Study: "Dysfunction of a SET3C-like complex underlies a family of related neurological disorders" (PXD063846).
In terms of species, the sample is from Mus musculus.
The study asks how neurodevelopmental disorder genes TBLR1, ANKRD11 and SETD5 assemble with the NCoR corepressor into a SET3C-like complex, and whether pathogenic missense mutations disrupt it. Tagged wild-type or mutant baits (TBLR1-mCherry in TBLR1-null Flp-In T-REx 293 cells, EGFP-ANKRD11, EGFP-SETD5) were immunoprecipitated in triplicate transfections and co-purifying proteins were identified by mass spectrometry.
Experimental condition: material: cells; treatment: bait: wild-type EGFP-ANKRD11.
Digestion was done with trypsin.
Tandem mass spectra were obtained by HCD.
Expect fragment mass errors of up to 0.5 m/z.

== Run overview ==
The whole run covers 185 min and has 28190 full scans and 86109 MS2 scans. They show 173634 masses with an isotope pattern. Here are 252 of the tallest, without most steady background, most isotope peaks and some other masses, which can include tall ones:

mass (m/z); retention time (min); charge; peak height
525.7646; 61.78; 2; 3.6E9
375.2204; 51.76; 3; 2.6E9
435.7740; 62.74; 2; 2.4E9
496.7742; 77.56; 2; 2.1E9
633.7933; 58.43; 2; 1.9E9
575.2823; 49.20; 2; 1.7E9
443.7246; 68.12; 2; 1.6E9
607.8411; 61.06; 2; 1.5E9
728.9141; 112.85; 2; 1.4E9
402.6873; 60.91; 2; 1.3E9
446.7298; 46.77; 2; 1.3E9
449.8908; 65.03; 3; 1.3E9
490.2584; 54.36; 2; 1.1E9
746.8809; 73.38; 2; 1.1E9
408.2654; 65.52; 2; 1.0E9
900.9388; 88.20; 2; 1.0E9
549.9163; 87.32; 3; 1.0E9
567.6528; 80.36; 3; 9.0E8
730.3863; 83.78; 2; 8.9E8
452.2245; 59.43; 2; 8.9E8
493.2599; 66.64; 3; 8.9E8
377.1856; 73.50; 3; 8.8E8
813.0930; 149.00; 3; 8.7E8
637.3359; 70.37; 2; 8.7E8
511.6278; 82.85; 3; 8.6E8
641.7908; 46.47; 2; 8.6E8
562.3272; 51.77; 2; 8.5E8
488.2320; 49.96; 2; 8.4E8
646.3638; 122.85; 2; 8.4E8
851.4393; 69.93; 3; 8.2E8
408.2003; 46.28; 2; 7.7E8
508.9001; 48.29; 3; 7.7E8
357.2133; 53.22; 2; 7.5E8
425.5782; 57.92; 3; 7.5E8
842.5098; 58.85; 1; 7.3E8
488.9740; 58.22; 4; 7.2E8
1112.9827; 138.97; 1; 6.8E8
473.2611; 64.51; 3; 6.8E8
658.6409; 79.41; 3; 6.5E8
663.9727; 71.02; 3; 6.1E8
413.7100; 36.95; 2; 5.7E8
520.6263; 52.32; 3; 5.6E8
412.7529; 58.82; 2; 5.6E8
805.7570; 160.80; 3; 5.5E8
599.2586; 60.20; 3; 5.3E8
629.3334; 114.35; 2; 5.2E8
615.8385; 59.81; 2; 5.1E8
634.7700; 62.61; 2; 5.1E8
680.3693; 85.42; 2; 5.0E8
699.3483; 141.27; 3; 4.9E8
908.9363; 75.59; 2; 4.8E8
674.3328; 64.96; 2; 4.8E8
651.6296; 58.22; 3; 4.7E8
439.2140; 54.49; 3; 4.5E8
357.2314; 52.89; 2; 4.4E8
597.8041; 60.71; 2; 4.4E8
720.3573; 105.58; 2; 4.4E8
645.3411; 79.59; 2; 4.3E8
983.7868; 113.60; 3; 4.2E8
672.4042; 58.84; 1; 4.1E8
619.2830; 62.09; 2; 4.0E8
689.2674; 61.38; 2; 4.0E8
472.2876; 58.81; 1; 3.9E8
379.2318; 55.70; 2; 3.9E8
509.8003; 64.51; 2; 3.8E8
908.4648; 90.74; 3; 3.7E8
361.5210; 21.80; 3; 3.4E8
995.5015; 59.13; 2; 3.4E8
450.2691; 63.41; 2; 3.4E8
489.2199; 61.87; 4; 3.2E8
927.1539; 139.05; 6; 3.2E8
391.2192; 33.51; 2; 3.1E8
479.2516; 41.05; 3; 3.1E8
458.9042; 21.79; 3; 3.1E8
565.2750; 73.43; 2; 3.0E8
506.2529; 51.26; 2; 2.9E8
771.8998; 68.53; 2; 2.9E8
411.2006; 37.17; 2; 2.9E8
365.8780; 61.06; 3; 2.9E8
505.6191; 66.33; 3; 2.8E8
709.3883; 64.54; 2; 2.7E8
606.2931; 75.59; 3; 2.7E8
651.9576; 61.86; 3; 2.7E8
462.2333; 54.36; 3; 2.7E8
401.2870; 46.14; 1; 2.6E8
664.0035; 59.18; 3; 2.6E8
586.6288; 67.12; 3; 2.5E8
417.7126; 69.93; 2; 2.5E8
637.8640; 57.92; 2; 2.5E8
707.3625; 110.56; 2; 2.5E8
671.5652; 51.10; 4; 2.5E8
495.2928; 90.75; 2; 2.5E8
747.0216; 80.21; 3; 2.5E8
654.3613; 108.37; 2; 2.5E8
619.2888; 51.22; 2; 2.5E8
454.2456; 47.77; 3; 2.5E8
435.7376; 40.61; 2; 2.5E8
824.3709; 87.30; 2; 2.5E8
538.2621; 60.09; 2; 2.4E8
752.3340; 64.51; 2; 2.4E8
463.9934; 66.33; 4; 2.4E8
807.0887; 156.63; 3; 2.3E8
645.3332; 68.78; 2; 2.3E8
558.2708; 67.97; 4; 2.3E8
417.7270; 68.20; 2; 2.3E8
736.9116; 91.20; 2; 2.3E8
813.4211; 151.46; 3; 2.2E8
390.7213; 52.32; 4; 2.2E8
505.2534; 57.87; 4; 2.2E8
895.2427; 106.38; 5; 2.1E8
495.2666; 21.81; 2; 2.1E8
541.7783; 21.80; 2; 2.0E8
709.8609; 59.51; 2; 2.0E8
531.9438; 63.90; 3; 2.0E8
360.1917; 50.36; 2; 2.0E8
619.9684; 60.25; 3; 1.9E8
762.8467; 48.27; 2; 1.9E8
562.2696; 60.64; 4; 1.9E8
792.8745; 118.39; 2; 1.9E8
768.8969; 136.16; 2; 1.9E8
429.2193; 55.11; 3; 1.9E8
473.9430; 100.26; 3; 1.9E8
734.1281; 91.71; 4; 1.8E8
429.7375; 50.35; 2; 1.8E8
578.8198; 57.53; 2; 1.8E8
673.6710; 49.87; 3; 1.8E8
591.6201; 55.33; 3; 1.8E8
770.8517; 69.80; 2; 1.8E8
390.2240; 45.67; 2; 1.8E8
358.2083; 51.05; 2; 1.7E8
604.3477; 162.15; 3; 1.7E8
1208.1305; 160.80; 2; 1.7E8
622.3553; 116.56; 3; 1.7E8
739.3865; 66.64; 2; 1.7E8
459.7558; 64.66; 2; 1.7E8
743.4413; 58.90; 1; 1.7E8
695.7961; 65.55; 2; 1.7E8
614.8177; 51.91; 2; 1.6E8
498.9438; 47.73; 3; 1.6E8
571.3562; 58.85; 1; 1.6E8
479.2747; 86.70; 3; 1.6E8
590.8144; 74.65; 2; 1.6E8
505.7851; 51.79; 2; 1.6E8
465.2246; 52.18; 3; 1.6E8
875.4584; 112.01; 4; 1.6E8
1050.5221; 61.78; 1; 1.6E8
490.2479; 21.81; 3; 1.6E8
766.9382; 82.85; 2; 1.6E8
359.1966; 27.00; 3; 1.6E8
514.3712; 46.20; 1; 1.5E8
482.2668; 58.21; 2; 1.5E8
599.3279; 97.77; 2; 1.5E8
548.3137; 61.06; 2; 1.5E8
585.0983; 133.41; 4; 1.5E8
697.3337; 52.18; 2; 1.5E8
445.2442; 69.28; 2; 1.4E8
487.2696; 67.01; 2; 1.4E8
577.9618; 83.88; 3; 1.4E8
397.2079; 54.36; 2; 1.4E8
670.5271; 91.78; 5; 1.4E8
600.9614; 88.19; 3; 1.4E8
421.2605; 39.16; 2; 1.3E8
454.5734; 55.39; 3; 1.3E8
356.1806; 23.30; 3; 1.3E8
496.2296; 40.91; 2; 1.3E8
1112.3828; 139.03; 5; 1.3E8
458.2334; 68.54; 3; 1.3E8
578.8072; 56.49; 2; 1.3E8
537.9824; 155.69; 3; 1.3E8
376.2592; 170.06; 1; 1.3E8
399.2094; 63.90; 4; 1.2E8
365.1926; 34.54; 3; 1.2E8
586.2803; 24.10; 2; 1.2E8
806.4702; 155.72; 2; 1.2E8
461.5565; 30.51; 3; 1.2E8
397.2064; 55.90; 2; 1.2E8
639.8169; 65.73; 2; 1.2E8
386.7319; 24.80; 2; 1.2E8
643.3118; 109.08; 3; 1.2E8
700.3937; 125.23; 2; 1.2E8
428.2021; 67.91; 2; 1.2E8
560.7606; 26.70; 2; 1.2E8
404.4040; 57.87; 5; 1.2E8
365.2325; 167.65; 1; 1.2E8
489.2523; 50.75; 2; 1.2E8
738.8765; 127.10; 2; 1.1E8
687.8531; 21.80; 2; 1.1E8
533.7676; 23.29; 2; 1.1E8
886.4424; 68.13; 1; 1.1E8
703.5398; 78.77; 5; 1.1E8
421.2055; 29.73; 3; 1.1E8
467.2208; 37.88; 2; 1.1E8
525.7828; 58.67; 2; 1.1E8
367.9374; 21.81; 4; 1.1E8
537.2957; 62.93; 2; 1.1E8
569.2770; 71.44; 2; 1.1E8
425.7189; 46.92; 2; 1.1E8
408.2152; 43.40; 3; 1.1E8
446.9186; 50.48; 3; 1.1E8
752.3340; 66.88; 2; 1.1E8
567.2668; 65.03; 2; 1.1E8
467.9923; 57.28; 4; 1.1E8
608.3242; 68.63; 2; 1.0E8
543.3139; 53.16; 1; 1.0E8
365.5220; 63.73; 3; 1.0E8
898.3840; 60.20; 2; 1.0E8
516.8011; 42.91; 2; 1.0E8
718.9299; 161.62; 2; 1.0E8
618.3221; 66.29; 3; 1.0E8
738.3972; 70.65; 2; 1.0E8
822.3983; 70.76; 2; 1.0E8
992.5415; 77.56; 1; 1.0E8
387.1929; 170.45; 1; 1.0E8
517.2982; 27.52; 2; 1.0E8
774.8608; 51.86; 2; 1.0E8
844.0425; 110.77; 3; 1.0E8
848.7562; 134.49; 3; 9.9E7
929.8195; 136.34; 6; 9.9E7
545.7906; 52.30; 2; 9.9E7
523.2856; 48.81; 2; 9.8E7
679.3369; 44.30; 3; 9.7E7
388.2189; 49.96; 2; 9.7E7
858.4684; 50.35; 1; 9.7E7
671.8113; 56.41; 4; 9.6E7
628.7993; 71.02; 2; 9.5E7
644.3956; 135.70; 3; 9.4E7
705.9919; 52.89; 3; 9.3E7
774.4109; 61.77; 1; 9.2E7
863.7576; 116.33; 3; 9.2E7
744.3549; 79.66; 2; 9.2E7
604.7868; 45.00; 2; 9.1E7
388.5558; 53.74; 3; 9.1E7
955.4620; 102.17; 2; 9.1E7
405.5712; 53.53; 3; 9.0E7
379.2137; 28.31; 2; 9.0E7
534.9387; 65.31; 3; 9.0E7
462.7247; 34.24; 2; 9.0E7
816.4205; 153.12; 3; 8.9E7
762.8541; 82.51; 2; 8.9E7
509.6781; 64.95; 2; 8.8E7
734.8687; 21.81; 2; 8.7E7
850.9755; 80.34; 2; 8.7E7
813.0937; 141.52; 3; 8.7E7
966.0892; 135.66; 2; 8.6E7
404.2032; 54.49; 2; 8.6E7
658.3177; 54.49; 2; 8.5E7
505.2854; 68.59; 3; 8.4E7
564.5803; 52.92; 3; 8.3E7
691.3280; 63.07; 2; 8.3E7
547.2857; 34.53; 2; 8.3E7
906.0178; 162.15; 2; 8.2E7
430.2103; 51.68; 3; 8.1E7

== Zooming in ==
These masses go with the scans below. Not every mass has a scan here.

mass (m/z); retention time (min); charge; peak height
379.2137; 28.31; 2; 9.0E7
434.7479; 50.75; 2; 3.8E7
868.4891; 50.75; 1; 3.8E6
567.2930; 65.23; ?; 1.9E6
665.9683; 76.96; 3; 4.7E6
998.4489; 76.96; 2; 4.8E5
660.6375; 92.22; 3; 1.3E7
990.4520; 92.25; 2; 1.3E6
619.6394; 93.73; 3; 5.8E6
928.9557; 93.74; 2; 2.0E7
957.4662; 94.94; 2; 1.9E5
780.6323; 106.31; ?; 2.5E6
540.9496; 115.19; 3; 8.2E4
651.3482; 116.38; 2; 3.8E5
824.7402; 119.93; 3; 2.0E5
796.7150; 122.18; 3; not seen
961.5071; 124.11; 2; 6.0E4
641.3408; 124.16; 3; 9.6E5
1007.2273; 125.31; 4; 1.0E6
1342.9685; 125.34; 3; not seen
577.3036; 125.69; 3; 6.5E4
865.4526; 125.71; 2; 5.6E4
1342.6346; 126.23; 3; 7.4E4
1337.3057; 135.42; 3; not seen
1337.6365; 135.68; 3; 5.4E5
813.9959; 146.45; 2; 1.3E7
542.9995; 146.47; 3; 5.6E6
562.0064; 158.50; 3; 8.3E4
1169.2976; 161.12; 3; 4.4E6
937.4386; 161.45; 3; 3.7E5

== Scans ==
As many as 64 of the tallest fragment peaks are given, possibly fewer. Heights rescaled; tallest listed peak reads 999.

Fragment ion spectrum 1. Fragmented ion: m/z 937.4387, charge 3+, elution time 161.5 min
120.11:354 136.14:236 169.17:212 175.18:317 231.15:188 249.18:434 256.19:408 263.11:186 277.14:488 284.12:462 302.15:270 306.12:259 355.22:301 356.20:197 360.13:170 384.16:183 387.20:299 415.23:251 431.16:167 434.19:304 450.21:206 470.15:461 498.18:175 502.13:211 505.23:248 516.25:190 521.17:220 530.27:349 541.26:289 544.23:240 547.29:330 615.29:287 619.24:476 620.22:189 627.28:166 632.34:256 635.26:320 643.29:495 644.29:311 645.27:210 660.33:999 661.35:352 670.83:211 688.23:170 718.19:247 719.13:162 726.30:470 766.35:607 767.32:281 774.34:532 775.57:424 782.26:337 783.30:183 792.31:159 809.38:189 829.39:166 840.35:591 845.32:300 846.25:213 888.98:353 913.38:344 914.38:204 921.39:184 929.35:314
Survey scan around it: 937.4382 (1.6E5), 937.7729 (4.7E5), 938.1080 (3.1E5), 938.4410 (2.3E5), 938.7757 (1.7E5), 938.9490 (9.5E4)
Plausible peptides:
1. LYVGNIPFGITEEAMM(+15.99)DFFNAQMR (0.50)
2. LYVGNIPFGITEEAM(+15.99)MDFFNAQMR (0.40)
Fragment annotation (first sequence):
mz,ion
120.11,imm(F)
136.14,imm(Y)
175.18,y1
249.18,a2
277.14,b2
306.12,y2
415.23,b4-H2O
434.19,y3
505.23,y4
530.27,b5-NH3
547.29,b5
619.24,y5
620.22,y5 isotope
632.34,a6
660.33,b6
661.35,b6 isotope
766.35,y6
767.32,y6 isotope
809.38,b15-H2O²⁺ or y13-H2O²⁺
913.38,y7
914.38,y7 isotope

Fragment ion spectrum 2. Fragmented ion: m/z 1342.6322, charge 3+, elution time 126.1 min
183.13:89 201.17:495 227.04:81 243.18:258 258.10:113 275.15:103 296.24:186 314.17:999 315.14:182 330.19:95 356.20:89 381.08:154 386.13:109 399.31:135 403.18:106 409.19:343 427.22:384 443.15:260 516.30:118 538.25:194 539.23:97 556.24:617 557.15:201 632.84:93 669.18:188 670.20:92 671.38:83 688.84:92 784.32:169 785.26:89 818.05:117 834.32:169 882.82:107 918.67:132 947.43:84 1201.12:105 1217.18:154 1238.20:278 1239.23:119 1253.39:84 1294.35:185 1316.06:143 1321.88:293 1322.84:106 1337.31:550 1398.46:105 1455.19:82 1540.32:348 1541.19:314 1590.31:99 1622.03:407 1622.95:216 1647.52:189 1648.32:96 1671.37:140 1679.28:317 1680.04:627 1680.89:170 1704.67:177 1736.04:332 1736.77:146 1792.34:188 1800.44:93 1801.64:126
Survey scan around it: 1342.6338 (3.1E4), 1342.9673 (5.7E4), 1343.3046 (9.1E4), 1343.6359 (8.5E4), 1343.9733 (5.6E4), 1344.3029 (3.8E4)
Plausible peptides:
1. EALIEIDYGDLC(+57.02)EDLKDAQAEEEIKQEM(+15.99)NTLQQK (0.90)
Fragment annotation:
mz,ion
183.13,b2-H2O
201.17,b2
258.10,y2-NH3
275.15,y2
314.17,b3
386.13,y3-NH3
403.18,y3
409.19,b4-H2O
427.22,b4
516.30,y4
538.25,b5-H2O
556.24,b5
557.15,b5 isotope
688.84,y11²⁺
784.32,b7
785.26,b7 isotope
818.05,y13²⁺
947.43,b8
1238.20,y31³⁺
1253.39,y21²⁺
1540.32,y26²⁺
1622.03,y27²⁺
1679.28,y28²⁺
1736.04,y29²⁺
1800.44,y30²⁺

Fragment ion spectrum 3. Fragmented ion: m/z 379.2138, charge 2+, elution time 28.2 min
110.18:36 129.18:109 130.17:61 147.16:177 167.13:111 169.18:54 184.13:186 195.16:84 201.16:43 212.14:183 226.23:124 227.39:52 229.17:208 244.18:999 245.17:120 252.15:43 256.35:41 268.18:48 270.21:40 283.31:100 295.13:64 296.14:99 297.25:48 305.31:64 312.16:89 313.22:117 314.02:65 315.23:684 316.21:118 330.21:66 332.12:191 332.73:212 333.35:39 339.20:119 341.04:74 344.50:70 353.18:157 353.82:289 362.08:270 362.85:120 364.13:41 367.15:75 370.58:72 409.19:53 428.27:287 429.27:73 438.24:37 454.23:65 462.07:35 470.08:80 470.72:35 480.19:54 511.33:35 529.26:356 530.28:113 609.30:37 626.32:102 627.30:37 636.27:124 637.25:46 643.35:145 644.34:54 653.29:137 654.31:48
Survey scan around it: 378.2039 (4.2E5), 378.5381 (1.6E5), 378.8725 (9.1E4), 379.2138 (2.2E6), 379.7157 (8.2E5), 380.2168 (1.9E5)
Plausible peptides:
1. NNTLAPK (0.50)
2. NNTIAPK (0.50)
Fragment annotation (first sequence):
mz,ion
129.18,y1-H2O
147.16,y1
201.16,a2
212.14,b2-NH3
226.23,y2-H2O
229.17,b2
244.18,y2
312.16,b3-H2O
313.22,b3-NH3 or y6-H2O²⁺
315.23,y3
330.21,b3
428.27,y4
429.27,y4 isotope
511.33,y5-H2O
529.26,y5
530.28,y5 isotope
626.32,y6-NH3
627.30,y6-NH3 isotope
643.35,y6
644.34,y6 isotope

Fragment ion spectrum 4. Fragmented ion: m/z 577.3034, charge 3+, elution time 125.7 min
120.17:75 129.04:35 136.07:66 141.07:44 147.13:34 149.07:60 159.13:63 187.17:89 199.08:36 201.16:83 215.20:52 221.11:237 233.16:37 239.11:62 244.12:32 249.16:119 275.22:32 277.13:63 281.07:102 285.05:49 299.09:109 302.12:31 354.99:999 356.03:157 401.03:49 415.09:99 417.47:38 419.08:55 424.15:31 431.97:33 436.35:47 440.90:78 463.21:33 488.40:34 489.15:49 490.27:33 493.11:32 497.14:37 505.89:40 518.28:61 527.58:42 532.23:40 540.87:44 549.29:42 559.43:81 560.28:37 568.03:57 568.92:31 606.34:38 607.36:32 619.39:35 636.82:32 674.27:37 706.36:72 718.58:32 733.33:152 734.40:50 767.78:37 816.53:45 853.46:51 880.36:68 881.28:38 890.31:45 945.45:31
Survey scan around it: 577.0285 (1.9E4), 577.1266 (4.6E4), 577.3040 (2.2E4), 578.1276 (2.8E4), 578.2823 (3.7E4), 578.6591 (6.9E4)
Plausible peptides:
1. LYFISLLM(+15.99)GGTTNQR (0.99)
Fragment annotation:
mz,ion
120.17,imm(F)
136.07,imm(Y)
249.16,a2
277.13,b2
424.15,b3
518.28,y4
606.34,b5-H2O
619.39,y5
733.33,y7
734.40,y7 isotope
880.36,y8
881.28,y8 isotope

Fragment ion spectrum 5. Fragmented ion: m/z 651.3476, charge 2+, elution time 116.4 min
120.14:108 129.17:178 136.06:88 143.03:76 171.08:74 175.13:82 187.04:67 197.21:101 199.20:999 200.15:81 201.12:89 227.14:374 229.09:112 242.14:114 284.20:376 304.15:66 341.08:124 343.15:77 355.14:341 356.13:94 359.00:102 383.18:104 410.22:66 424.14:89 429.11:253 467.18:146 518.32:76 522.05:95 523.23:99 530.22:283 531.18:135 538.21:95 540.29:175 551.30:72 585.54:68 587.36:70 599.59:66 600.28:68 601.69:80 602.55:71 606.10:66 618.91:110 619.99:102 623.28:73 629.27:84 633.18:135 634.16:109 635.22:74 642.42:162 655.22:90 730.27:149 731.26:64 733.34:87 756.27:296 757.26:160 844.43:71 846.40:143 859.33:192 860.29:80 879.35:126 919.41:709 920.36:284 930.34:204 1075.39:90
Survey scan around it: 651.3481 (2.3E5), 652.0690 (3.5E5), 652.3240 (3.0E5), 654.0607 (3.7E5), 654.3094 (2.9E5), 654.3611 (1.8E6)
Plausible peptides: no peptide assigned

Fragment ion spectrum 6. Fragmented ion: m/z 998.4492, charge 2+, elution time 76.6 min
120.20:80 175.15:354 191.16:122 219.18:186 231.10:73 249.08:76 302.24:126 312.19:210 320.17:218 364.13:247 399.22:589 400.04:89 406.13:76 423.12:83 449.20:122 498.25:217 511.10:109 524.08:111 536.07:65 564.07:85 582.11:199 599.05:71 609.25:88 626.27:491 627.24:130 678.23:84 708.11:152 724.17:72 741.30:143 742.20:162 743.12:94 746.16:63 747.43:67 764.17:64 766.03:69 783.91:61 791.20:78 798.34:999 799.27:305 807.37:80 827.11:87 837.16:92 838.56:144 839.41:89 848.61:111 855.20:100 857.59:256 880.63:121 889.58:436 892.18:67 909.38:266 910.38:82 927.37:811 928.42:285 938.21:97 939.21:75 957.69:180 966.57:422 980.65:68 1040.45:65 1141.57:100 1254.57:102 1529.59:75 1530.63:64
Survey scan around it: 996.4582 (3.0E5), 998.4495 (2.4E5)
Plausible peptides:
1. AFTM(+15.99)DC(+57.02)ITLEGDQVSHR (0.99)
Fragment annotation:
mz,ion
120.20,imm(F)
175.15,y1
191.16,a2
219.18,b2
302.24,b3-H2O
312.19,y2
320.17,b3
399.22,y3
400.04,y3 isotope
449.20,b4-H2O
498.25,y4
564.07,b5-H2O
582.11,b5
609.25,y5-NH3
626.27,y5
627.24,y5 isotope
708.11,y12²⁺
724.17,b6-H2O
741.30,y6
742.20,b6
743.12,b6 isotope
798.34,y7
799.27,y7 isotope
837.16,b7-H2O
855.20,b7
889.58,y15²⁺
909.38,y8-H2O
927.37,y8
928.42,y8 isotope
1040.45,y9
1141.57,y10
1254.57,y11
1529.59,y13
1530.63,y13 isotope

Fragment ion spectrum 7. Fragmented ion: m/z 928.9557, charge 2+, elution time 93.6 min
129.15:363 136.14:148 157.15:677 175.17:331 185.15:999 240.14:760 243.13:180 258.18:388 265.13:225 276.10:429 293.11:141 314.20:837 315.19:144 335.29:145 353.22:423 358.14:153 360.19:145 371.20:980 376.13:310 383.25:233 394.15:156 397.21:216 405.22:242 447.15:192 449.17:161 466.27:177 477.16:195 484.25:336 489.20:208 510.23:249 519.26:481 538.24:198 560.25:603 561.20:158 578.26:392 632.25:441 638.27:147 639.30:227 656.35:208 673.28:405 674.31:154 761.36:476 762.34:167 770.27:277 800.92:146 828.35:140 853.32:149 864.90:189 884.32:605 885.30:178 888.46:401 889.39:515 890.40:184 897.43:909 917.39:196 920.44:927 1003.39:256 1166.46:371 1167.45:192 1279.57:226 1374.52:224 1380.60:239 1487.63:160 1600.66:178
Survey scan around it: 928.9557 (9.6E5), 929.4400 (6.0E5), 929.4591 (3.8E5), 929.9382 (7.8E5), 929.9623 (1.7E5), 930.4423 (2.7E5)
Plausible peptides:
1. ALEYTIYNQELNETR (0.99)
Fragment annotation:
mz,ion
136.14,imm(Y)
157.15,a2
175.17,y1
185.15,b2
258.18,y2-H2O
276.10,y2
314.20,b3
405.22,y3
449.17,a4
477.16,b4
519.26,y4
560.25,b5-H2O
561.20,b5-H2O isotope
578.26,b5
632.25,y5
673.28,b6-H2O
674.31,b6-H2O isotope
761.36,y6
762.34,y6 isotope
889.39,y7
890.40,y7 isotope
1003.39,y8
1166.46,y9
1167.45,y9 isotope
1279.57,y10
1380.60,y11

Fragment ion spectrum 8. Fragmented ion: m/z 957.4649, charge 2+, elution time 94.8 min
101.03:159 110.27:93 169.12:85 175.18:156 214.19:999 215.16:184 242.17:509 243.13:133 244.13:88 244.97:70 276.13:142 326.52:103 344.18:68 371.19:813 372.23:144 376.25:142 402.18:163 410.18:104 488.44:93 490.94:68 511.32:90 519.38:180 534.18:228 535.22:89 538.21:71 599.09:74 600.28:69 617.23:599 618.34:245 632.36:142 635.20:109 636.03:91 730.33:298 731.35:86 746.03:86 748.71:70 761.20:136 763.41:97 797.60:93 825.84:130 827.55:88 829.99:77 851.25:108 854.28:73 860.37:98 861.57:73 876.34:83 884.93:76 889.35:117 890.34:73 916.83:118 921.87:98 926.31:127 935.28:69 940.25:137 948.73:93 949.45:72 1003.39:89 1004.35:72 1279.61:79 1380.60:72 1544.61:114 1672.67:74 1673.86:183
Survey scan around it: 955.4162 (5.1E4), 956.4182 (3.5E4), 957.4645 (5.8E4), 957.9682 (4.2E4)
Compared with scan 7, this peptide measures about 57.02 Da heavier. The peaks in common include that scan's y2, y4, y5, y6, y7, y8, y10 and y11. Moved by the same mass: that scan's b2 to 242.17, b3 to 371.19, b4 to 534.18, b5 to 635.20.
Plausible peptides:
1. (+57.02)-ALEYTIYNQELNETR (0.75)
2. something unlisted (0.25)
Fragment annotation:
mz,ion
101.03,a1
175.18,y1
214.19,a2
242.17,b2
276.13,y2
371.19,b3
372.23,b3 isotope
519.38,y4
534.18,b4
535.22,b4 isotope
617.23,b5-H2O
618.34,b5-H2O isotope
632.36,y5
635.20,b5
730.33,b6-H2O
731.35,b6-H2O isotope
761.20,y6
763.41,y12-H2O²⁺
889.35,y7
890.34,y7 isotope
948.73,prec-H2O²⁺
1003.39,y8
1004.35,y8 isotope
1279.61,y10
1380.60,y11
1672.67,y13

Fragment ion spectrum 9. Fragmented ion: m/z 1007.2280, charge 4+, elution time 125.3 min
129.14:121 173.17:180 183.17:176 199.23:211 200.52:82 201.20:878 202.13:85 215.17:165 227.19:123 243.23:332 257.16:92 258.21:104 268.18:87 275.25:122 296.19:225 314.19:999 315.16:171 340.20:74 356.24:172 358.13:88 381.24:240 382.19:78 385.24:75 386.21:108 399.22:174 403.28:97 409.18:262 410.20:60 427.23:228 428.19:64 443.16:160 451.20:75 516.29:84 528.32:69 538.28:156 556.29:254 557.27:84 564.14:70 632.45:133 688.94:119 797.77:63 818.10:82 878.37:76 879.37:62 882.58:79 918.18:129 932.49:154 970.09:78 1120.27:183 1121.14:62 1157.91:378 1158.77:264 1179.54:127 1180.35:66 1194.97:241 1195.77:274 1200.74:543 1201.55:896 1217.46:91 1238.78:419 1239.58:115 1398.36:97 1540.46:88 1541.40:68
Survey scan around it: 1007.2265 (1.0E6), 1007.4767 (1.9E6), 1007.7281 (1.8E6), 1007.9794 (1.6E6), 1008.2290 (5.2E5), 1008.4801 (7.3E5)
Same neutral mass as scan 2, at another charge. Shared peaks include scan 2's b4, b5, y2, y3, y4, y11²⁺, y13²⁺ and y26²⁺.
Plausible peptides:
1. EALIEIDYGDLC(+57.02)EDLKDAQAEEEIKQEM(+15.99)NTLQQK (0.99)
Fragment annotation:
mz,ion
129.14,y1-H2O
173.17,a2
183.17,b2-H2O
201.20,b2
257.16,y2-H2O
258.21,y2-NH3
275.25,y2
296.19,b3-H2O
314.19,b3
385.24,y3-H2O
386.21,y3-NH3
399.22,a4
403.28,y3
409.18,b4-H2O
410.20,b4-H2O isotope
427.23,b4
428.19,b4 isotope
516.29,y4
528.32,a5
538.28,b5-H2O
556.29,b5
557.27,b5 isotope
632.45,y10²⁺
688.94,y11²⁺
797.77,y20³⁺
818.10,y13²⁺
878.37,y7
882.58,y14²⁺
918.18,y15²⁺
932.49,y23³⁺
970.09,y24³⁺
1157.91,y29³⁺
1195.77,y20²⁺
1200.74,y30³⁺
1540.46,y26²⁺

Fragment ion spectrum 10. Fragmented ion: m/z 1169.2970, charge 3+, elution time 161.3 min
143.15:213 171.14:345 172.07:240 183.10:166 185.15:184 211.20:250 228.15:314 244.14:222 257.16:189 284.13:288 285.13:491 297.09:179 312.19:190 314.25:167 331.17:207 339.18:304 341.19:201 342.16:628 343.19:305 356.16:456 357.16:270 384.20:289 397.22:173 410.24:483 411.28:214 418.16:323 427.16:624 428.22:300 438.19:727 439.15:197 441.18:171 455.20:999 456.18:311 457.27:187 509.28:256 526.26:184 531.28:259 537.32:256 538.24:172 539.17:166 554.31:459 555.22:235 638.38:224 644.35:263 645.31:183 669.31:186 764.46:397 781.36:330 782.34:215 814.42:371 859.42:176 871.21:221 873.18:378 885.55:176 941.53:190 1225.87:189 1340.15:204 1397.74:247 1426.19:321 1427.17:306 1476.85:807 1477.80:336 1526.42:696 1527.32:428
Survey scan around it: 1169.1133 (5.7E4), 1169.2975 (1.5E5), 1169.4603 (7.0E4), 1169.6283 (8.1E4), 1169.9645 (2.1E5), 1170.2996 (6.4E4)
Plausible peptides:
1. AVGNIVTGDDIQTQVILNC(+57.02)SALQ(+0.98)SLLHLLSSPK (0.45)
2. AVGNIVTGDDIQTQVILN(+0.98)C(+57.02)SALQSLLHLLSSPK (0.25)
3. AVGNIVTGDDIQTQVILNC(+57.02)SALQSLLHLLSSPK selected as M+1 (0.05)
4. something unlisted (0.25)
Fragment annotation (first sequence):
mz,ion
143.15,a2
171.14,b2
228.15,b3
244.14,y2
314.25,y3-NH3 or a4
331.17,y3
342.16,b4
418.16,y4
438.19,b5-NH3
439.15,b5-NH3 isotope
455.20,b5
456.18,b5 isotope
531.28,y5
537.32,b6-NH3
554.31,b6
638.38,b7-NH3
644.35,y6
764.46,y7-NH3
781.36,y7
782.34,y7 isotope
941.53,y17²⁺
1340.15,y24²⁺
1397.74,y25²⁺
1426.19,y26²⁺
1476.85,y27²⁺
1526.42,y28²⁺

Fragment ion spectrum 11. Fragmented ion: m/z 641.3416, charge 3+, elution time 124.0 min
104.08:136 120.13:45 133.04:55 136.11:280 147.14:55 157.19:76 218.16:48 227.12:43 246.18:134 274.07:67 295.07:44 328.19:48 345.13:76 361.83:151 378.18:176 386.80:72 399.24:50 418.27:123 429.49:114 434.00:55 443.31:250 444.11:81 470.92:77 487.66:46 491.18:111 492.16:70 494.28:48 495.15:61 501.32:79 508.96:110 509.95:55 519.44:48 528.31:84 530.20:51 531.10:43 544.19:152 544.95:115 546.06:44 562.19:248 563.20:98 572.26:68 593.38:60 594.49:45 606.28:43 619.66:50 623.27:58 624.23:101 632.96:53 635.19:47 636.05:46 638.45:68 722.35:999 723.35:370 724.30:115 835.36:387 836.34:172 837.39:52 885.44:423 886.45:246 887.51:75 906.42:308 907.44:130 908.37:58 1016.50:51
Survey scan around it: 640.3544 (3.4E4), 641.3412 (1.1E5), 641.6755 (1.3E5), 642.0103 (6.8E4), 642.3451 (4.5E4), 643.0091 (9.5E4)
Plausible peptides:
1. LRLPLEYMAIC(+57.02)ALC(+57.02)AK (0.99)
Fragment annotation:
mz,ion
104.08,imm(M)
136.11,imm(Y)
147.14,y1
218.16,y2
246.18,y4²⁺
361.83,b6²⁺ or y6²⁺
378.18,y3
418.27,y7²⁺
443.31,b7²⁺
491.18,y4
508.96,b8²⁺
519.44,y9²⁺
544.19,y5-H2O or b9²⁺
562.19,y5
563.20,y5 isotope
593.38,b5
722.35,b6 or y6
835.36,y7
836.34,y7 isotope
885.44,b7
886.45,b7 isotope
906.42,y8
907.44,y8 isotope
1016.50,b8

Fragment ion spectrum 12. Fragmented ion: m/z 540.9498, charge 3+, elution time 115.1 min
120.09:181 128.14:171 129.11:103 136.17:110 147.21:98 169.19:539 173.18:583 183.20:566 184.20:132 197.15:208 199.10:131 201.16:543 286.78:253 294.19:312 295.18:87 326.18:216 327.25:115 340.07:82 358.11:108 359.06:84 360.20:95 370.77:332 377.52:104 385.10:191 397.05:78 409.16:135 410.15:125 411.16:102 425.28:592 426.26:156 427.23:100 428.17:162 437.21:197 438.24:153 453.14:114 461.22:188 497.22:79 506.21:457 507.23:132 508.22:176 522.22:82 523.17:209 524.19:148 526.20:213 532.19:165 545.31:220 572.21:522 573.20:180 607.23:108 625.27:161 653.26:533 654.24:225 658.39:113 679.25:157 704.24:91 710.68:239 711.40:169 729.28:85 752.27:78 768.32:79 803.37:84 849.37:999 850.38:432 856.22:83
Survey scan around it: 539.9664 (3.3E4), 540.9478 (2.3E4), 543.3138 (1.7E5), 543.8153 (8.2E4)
Plausible peptides:
1. VTPVEVM(+15.99)PVFPDFK (0.99)
Fragment annotation:
mz,ion
120.09,imm(F)
147.21,y1
173.18,a2
201.16,b2
294.19,y2
397.05,b4
409.16,y3
425.28,y7²⁺
506.21,y4
507.23,y4 isotope
508.22,b5-H2O
526.20,b5
607.23,b11²⁺ or b6-H2O
625.27,b6
653.26,y5
654.24,y5 isotope
752.27,y6
849.37,y7
850.38,y7 isotope

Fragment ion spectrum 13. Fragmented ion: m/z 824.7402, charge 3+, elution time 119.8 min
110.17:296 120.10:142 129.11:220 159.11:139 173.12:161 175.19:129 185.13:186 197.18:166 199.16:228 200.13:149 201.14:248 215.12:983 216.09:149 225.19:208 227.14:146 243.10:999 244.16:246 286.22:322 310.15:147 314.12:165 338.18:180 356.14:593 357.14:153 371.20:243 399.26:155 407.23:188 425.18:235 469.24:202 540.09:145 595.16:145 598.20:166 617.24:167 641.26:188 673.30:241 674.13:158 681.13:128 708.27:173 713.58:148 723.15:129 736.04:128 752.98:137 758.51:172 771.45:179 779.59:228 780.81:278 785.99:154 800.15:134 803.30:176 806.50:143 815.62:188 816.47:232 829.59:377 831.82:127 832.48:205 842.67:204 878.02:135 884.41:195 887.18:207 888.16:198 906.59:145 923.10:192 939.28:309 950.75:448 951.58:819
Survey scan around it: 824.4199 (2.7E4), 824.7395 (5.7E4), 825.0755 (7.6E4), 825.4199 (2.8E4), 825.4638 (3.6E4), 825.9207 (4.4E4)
Plausible peptides:
1. ELISEGADVNVKDFAGWTALHEA (0.99)
Fragment annotation:
mz,ion
110.17,imm(H)
120.10,imm(F)
159.11,imm(W)
215.12,a2
225.19,b2-H2O
243.10,b2
338.18,b3-H2O or y3-H2O
356.14,y3
357.14,y3 isotope
425.18,b4-H2O
469.24,y4
540.09,y5
641.26,y6
673.30,y12²⁺
723.15,y13²⁺
829.59,y15²⁺
884.41,y8
887.18,y16²⁺
950.75,y18²⁺

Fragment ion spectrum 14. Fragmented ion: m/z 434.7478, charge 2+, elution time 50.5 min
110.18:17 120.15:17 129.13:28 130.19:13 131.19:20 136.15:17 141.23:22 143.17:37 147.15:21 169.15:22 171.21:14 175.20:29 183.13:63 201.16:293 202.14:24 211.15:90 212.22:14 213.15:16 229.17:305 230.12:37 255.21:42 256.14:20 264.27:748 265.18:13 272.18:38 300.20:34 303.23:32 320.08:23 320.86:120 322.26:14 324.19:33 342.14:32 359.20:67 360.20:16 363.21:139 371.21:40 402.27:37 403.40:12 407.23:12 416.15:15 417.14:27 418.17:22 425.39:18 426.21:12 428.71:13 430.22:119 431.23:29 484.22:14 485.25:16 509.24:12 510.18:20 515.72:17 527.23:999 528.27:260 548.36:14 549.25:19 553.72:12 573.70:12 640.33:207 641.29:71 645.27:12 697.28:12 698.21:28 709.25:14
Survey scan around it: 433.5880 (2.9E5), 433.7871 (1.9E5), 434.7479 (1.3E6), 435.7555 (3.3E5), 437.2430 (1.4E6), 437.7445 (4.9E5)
Plausible peptides:
1. EVLPASPR (0.99)
Fragment annotation:
mz,ion
175.20,y1
201.16,a2
211.15,b2-H2O
229.17,b2
264.27,y5²⁺
272.18,y2
320.86,y6²⁺
324.19,b3-H2O
359.20,y3
360.20,y3 isotope
430.22,y4
431.23,y4 isotope
527.23,y5
528.27,y5 isotope
640.33,y6
641.29,y6 isotope

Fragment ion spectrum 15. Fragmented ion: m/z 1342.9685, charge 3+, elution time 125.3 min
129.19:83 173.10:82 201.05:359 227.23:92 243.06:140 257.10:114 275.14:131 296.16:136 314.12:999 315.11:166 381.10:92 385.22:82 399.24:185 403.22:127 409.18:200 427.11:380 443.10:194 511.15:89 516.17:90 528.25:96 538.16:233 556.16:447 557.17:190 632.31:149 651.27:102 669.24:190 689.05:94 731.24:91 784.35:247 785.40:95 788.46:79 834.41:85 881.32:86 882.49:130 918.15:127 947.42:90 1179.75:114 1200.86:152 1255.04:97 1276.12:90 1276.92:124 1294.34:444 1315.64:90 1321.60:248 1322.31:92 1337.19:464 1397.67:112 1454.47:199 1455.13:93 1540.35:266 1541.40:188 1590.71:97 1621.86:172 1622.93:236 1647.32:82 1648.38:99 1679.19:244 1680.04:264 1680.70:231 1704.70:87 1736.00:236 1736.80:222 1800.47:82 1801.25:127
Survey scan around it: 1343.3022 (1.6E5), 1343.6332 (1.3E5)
Plausible peptides:
1. EALIEIDYGDLC(+57.02)EDLKDAQAEEEIKQEM(+15.99)NTLQQK selected as M+1 (0.99)
Fragment annotation:
mz,ion
173.10,a2
201.05,b2
257.10,y2-H2O
275.14,y2
296.16,b3-H2O
314.12,b3
385.22,y3-H2O
403.22,y3
409.18,b4-H2O
427.11,b4
516.17,y4
528.25,a5
538.16,b5-H2O
556.16,b5
557.17,b5 isotope
632.31,y10²⁺
651.27,b6-H2O
669.24,b6
689.05,y11²⁺
731.24,y6
784.35,b7
785.40,b7 isotope
882.49,y14²⁺
918.15,y15²⁺
947.42,b8
1200.86,y30³⁺
1276.12,y32³⁺
1294.34,b33³⁺
1397.67,y23²⁺
1454.47,y24²⁺
1540.35,y26²⁺
1621.86,y27²⁺
1648.38,b28²⁺
1679.19,y28²⁺
1736.00,y29²⁺
1800.47,y30²⁺

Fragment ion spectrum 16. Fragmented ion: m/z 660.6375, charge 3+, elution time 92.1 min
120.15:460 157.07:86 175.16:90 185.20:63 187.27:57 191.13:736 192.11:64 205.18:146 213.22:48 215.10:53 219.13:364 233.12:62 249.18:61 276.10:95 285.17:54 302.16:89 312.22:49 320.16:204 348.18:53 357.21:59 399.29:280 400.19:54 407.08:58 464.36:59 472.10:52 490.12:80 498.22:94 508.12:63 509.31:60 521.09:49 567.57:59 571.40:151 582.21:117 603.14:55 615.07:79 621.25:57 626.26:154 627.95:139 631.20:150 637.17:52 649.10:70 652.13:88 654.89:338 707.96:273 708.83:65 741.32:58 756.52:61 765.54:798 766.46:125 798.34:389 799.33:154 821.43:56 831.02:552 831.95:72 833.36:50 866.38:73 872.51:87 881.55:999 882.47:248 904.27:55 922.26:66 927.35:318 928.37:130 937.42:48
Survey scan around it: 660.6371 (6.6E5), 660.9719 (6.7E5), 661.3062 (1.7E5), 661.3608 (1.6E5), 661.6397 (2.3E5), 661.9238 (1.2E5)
Compared with scan 6, this peptide measures about 15.99 Da lighter. Shared peaks include that scan's y2, y3, y4, y5, y6, y7, y8 and y12²⁺. Moved by the same mass, divided by the ion's charge: scan 6's y15²⁺ to 881.55.
Plausible peptides:
1. AFTMDC(+57.02)ITLEGDQVSHR (0.99)
Fragment annotation:
mz,ion
120.15,imm(F)
157.07,y1-H2O or y2²⁺
175.16,y1
191.13,a2
219.13,b2
302.16,b3-H2O
312.22,y2
320.16,b3
399.29,y3
400.19,y3 isotope
464.36,y8²⁺
498.22,y4
571.40,y10²⁺
626.26,y5
627.95,y11²⁺
654.89,prec-H2O³⁺
707.96,y12²⁺
741.32,y6
765.54,y13²⁺
798.34,y7
799.33,y7 isotope
831.02,y14²⁺
872.51,y15-H2O²⁺
881.55,y15²⁺
927.35,y8
928.37,y8 isotope

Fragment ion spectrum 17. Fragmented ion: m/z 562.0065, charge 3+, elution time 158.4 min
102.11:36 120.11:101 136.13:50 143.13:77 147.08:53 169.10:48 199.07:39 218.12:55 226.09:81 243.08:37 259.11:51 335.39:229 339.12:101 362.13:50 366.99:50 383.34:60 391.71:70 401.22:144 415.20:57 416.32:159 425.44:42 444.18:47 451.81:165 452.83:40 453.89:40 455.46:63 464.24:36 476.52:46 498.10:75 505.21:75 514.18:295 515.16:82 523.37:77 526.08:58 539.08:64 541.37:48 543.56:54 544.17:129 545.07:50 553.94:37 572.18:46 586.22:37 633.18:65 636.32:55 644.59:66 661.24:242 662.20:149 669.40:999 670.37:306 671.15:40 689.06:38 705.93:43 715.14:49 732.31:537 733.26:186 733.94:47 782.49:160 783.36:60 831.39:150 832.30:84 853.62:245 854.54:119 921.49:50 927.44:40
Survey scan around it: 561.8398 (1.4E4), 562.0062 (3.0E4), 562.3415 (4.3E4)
Plausible peptides:
1. (+57.02)-ITELFAVALPQLLAK (0.70)
2. something unlisted (0.30)
Fragment annotation:
mz,ion
120.11,imm(F)
143.13,a1
147.08,y1
218.12,y2
335.39,y6²⁺
391.71,y7²⁺
401.22,b3
416.32,b7²⁺
444.18,y4
451.81,b8²⁺
514.18,b4
515.16,b4 isotope
661.24,b5
669.40,y6
670.37,y6 isotope
732.31,b6
733.26,b6 isotope
733.94,b13²⁺
782.49,y7
783.36,y7 isotope
831.39,b7
832.30,b7 isotope
853.62,y8
854.54,y8 isotope

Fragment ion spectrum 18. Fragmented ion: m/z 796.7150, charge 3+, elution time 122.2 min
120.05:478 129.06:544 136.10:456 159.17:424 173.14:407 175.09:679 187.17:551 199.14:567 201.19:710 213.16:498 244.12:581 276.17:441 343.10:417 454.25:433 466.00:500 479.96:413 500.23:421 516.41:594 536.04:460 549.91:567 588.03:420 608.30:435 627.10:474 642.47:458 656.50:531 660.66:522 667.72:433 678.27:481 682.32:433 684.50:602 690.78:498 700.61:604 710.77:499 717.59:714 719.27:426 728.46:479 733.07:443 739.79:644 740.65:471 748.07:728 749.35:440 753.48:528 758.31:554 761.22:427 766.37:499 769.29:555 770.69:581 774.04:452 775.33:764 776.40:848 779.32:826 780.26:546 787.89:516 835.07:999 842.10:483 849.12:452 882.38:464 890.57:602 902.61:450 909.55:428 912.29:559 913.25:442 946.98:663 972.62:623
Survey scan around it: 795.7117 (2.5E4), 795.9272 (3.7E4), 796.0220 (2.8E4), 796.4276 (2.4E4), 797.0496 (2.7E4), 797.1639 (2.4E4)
Plausible peptides: no reliable match

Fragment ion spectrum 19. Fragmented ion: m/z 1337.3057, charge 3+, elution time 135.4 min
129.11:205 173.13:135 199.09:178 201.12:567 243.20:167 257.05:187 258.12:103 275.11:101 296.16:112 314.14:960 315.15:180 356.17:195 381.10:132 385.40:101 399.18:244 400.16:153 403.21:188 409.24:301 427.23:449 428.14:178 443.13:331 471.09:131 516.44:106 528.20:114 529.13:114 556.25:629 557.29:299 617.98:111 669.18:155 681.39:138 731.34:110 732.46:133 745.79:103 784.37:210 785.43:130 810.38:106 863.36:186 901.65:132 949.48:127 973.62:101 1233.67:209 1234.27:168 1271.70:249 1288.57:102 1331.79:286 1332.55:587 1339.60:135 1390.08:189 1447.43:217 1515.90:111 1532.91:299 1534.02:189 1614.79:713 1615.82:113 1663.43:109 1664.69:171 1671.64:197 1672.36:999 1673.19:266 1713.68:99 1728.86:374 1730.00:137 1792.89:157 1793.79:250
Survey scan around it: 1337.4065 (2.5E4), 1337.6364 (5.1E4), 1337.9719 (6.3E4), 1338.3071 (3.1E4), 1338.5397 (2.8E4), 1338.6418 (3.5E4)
Against scan 2, the neutral mass is about 15.98 Da lighter. Recurring here: that scan's b2, b3, b4, b5, b7, y2 and y3. Moved by the same mass, divided by the ion's charge: scan 2's y28²⁺ to 1671.64.
Plausible peptides:
1. EALIEIDYGDLC(+57.02)EDLKDAQAEEEIKQEMNTLQQK (0.90)
Fragment annotation:
mz,ion
129.11,y1-H2O
173.13,a2
201.12,b2
257.05,y2-H2O
275.11,y2
296.16,b3-H2O
314.14,b3
403.21,y3
409.24,b4-H2O
427.23,b4
428.14,b4 isotope
556.25,b5
557.29,b5 isotope
731.34,y6
784.37,b7
785.43,b7 isotope
1390.08,y23²⁺
1671.64,y28²⁺

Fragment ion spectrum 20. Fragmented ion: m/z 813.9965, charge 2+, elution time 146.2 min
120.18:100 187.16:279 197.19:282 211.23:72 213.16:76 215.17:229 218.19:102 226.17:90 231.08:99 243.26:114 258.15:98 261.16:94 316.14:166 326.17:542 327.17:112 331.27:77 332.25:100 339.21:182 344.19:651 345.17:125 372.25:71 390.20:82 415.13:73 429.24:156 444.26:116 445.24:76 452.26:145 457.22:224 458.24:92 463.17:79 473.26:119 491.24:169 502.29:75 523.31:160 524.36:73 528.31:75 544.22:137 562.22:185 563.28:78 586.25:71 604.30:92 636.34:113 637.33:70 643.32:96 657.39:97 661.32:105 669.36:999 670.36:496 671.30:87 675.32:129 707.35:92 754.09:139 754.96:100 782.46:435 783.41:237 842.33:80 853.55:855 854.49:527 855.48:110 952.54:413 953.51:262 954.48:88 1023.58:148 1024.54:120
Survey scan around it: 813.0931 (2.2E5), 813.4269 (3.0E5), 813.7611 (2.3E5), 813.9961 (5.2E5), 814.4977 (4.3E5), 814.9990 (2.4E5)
Plausible peptides:
1. ITELFAVALPQLLAK (0.99)
Fragment annotation:
mz,ion
120.18,imm(F)
187.16,a2
215.17,b2
218.19,y2
316.14,a3
326.17,b3-H2O
331.27,y3
344.19,b3
429.24,a4
444.26,y4
457.22,b4
458.24,b4 isotope
586.25,b5-H2O
604.30,b5
657.39,b6-H2O
669.36,y6
670.36,y6 isotope
675.32,b6
782.46,y7
783.41,y7 isotope
853.55,y8
854.49,y8 isotope
952.54,y9
953.51,y9 isotope
1023.58,y10
1024.54,y10 isotope

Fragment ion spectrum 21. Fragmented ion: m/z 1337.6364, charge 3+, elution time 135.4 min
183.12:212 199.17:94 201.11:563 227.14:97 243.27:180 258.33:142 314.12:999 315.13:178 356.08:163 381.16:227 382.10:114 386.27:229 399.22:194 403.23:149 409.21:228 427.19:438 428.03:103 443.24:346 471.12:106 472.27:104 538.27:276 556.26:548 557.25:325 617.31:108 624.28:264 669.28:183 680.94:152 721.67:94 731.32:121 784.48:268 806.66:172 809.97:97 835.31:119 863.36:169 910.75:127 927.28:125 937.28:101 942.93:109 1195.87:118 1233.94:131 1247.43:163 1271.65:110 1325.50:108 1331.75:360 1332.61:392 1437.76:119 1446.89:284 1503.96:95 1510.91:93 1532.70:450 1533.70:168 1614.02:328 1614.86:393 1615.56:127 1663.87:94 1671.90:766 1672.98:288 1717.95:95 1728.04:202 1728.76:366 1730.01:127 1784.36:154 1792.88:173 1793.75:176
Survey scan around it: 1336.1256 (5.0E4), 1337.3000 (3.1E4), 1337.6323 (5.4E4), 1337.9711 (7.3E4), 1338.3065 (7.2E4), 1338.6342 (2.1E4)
Plausible peptides:
1. EALIEIDYGDLC(+57.02)EDLKDAQAEEEIKQEMNTLQQK selected as M+1 (0.55)
2. EALIEIDYGDLC(+57.02)EDLKDAQ(+0.98)AEEEIKQEMNTLQQK (0.25)
3. something unlisted (0.20)
Fragment annotation (first sequence):
mz,ion
183.12,b2-H2O
201.11,b2
314.12,b3
399.22,a4
403.23,y3
409.21,b4-H2O
427.19,b4
428.03,b4 isotope
538.27,b5-H2O
556.26,b5
617.31,y5
624.28,y10²⁺
669.28,b6
680.94,y11²⁺
731.32,y6
784.48,b7
1325.50,b23²⁺
1503.96,y25²⁺
1532.70,y26²⁺
1614.02,y27²⁺
1728.04,y29²⁺

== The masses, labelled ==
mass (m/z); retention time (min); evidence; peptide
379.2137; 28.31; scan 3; NNTLAPK (I or L uncertain)
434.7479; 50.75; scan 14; EVLPASPR
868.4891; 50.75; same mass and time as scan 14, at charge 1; EVLPASPR
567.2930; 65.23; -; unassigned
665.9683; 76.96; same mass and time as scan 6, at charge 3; AFTM(+15.99)DC(+57.02)ITLEGDQVSHR
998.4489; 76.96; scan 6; AFTM(+15.99)DC(+57.02)ITLEGDQVSHR
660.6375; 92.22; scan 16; AFTMDC(+57.02)ITLEGDQVSHR
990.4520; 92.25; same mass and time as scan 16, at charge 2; AFTMDC(+57.02)ITLEGDQVSHR
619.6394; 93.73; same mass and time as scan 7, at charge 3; ALEYTIYNQELNETR
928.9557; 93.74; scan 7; ALEYTIYNQELNETR
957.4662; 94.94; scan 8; (+57.02)-ALEYTIYNQELNETR (uncertain)
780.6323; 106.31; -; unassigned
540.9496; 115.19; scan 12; VTPVEVM(+15.99)PVFPDFK
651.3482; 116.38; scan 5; unassigned
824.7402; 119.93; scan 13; ELISEGADVNVKDFAGWTALHEA
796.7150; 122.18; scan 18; unassigned
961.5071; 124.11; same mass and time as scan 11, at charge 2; LRLPLEYMAIC(+57.02)ALC(+57.02)AK
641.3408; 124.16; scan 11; LRLPLEYMAIC(+57.02)ALC(+57.02)AK
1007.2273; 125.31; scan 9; EALIEIDYGDLC(+57.02)EDLKDAQAEEEIKQEM(+15.99)NTLQQK
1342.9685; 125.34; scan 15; EALIEIDYGDLC(+57.02)EDLKDAQAEEEIKQEM(+15.99)NTLQQK selected as M+1
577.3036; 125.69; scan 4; LYFISLLM(+15.99)GGTTNQR
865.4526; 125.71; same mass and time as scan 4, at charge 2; LYFISLLM(+15.99)GGTTNQR
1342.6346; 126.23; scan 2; EALIEIDYGDLC(+57.02)EDLKDAQAEEEIKQEM(+15.99)NTLQQK
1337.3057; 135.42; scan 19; EALIEIDYGDLC(+57.02)EDLKDAQAEEEIKQEMNTLQQK
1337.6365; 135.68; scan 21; EALIEIDYGDLC(+57.02)EDLKDAQAEEEIKQEMNTLQQK selected as M+1 (uncertain)
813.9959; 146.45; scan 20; ITELFAVALPQLLAK
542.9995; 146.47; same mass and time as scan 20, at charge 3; ITELFAVALPQLLAK
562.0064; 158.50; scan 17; (+57.02)-ITELFAVALPQLLAK (uncertain)
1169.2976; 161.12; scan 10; AVGNIVTGDDIQTQVILNC(+57.02)SALQ(+0.98)SLLHLLSSPK (only a guess)
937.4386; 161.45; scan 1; LYVGNIPFGITEEAMM(+15.99)DFFNAQMR (site uncertain)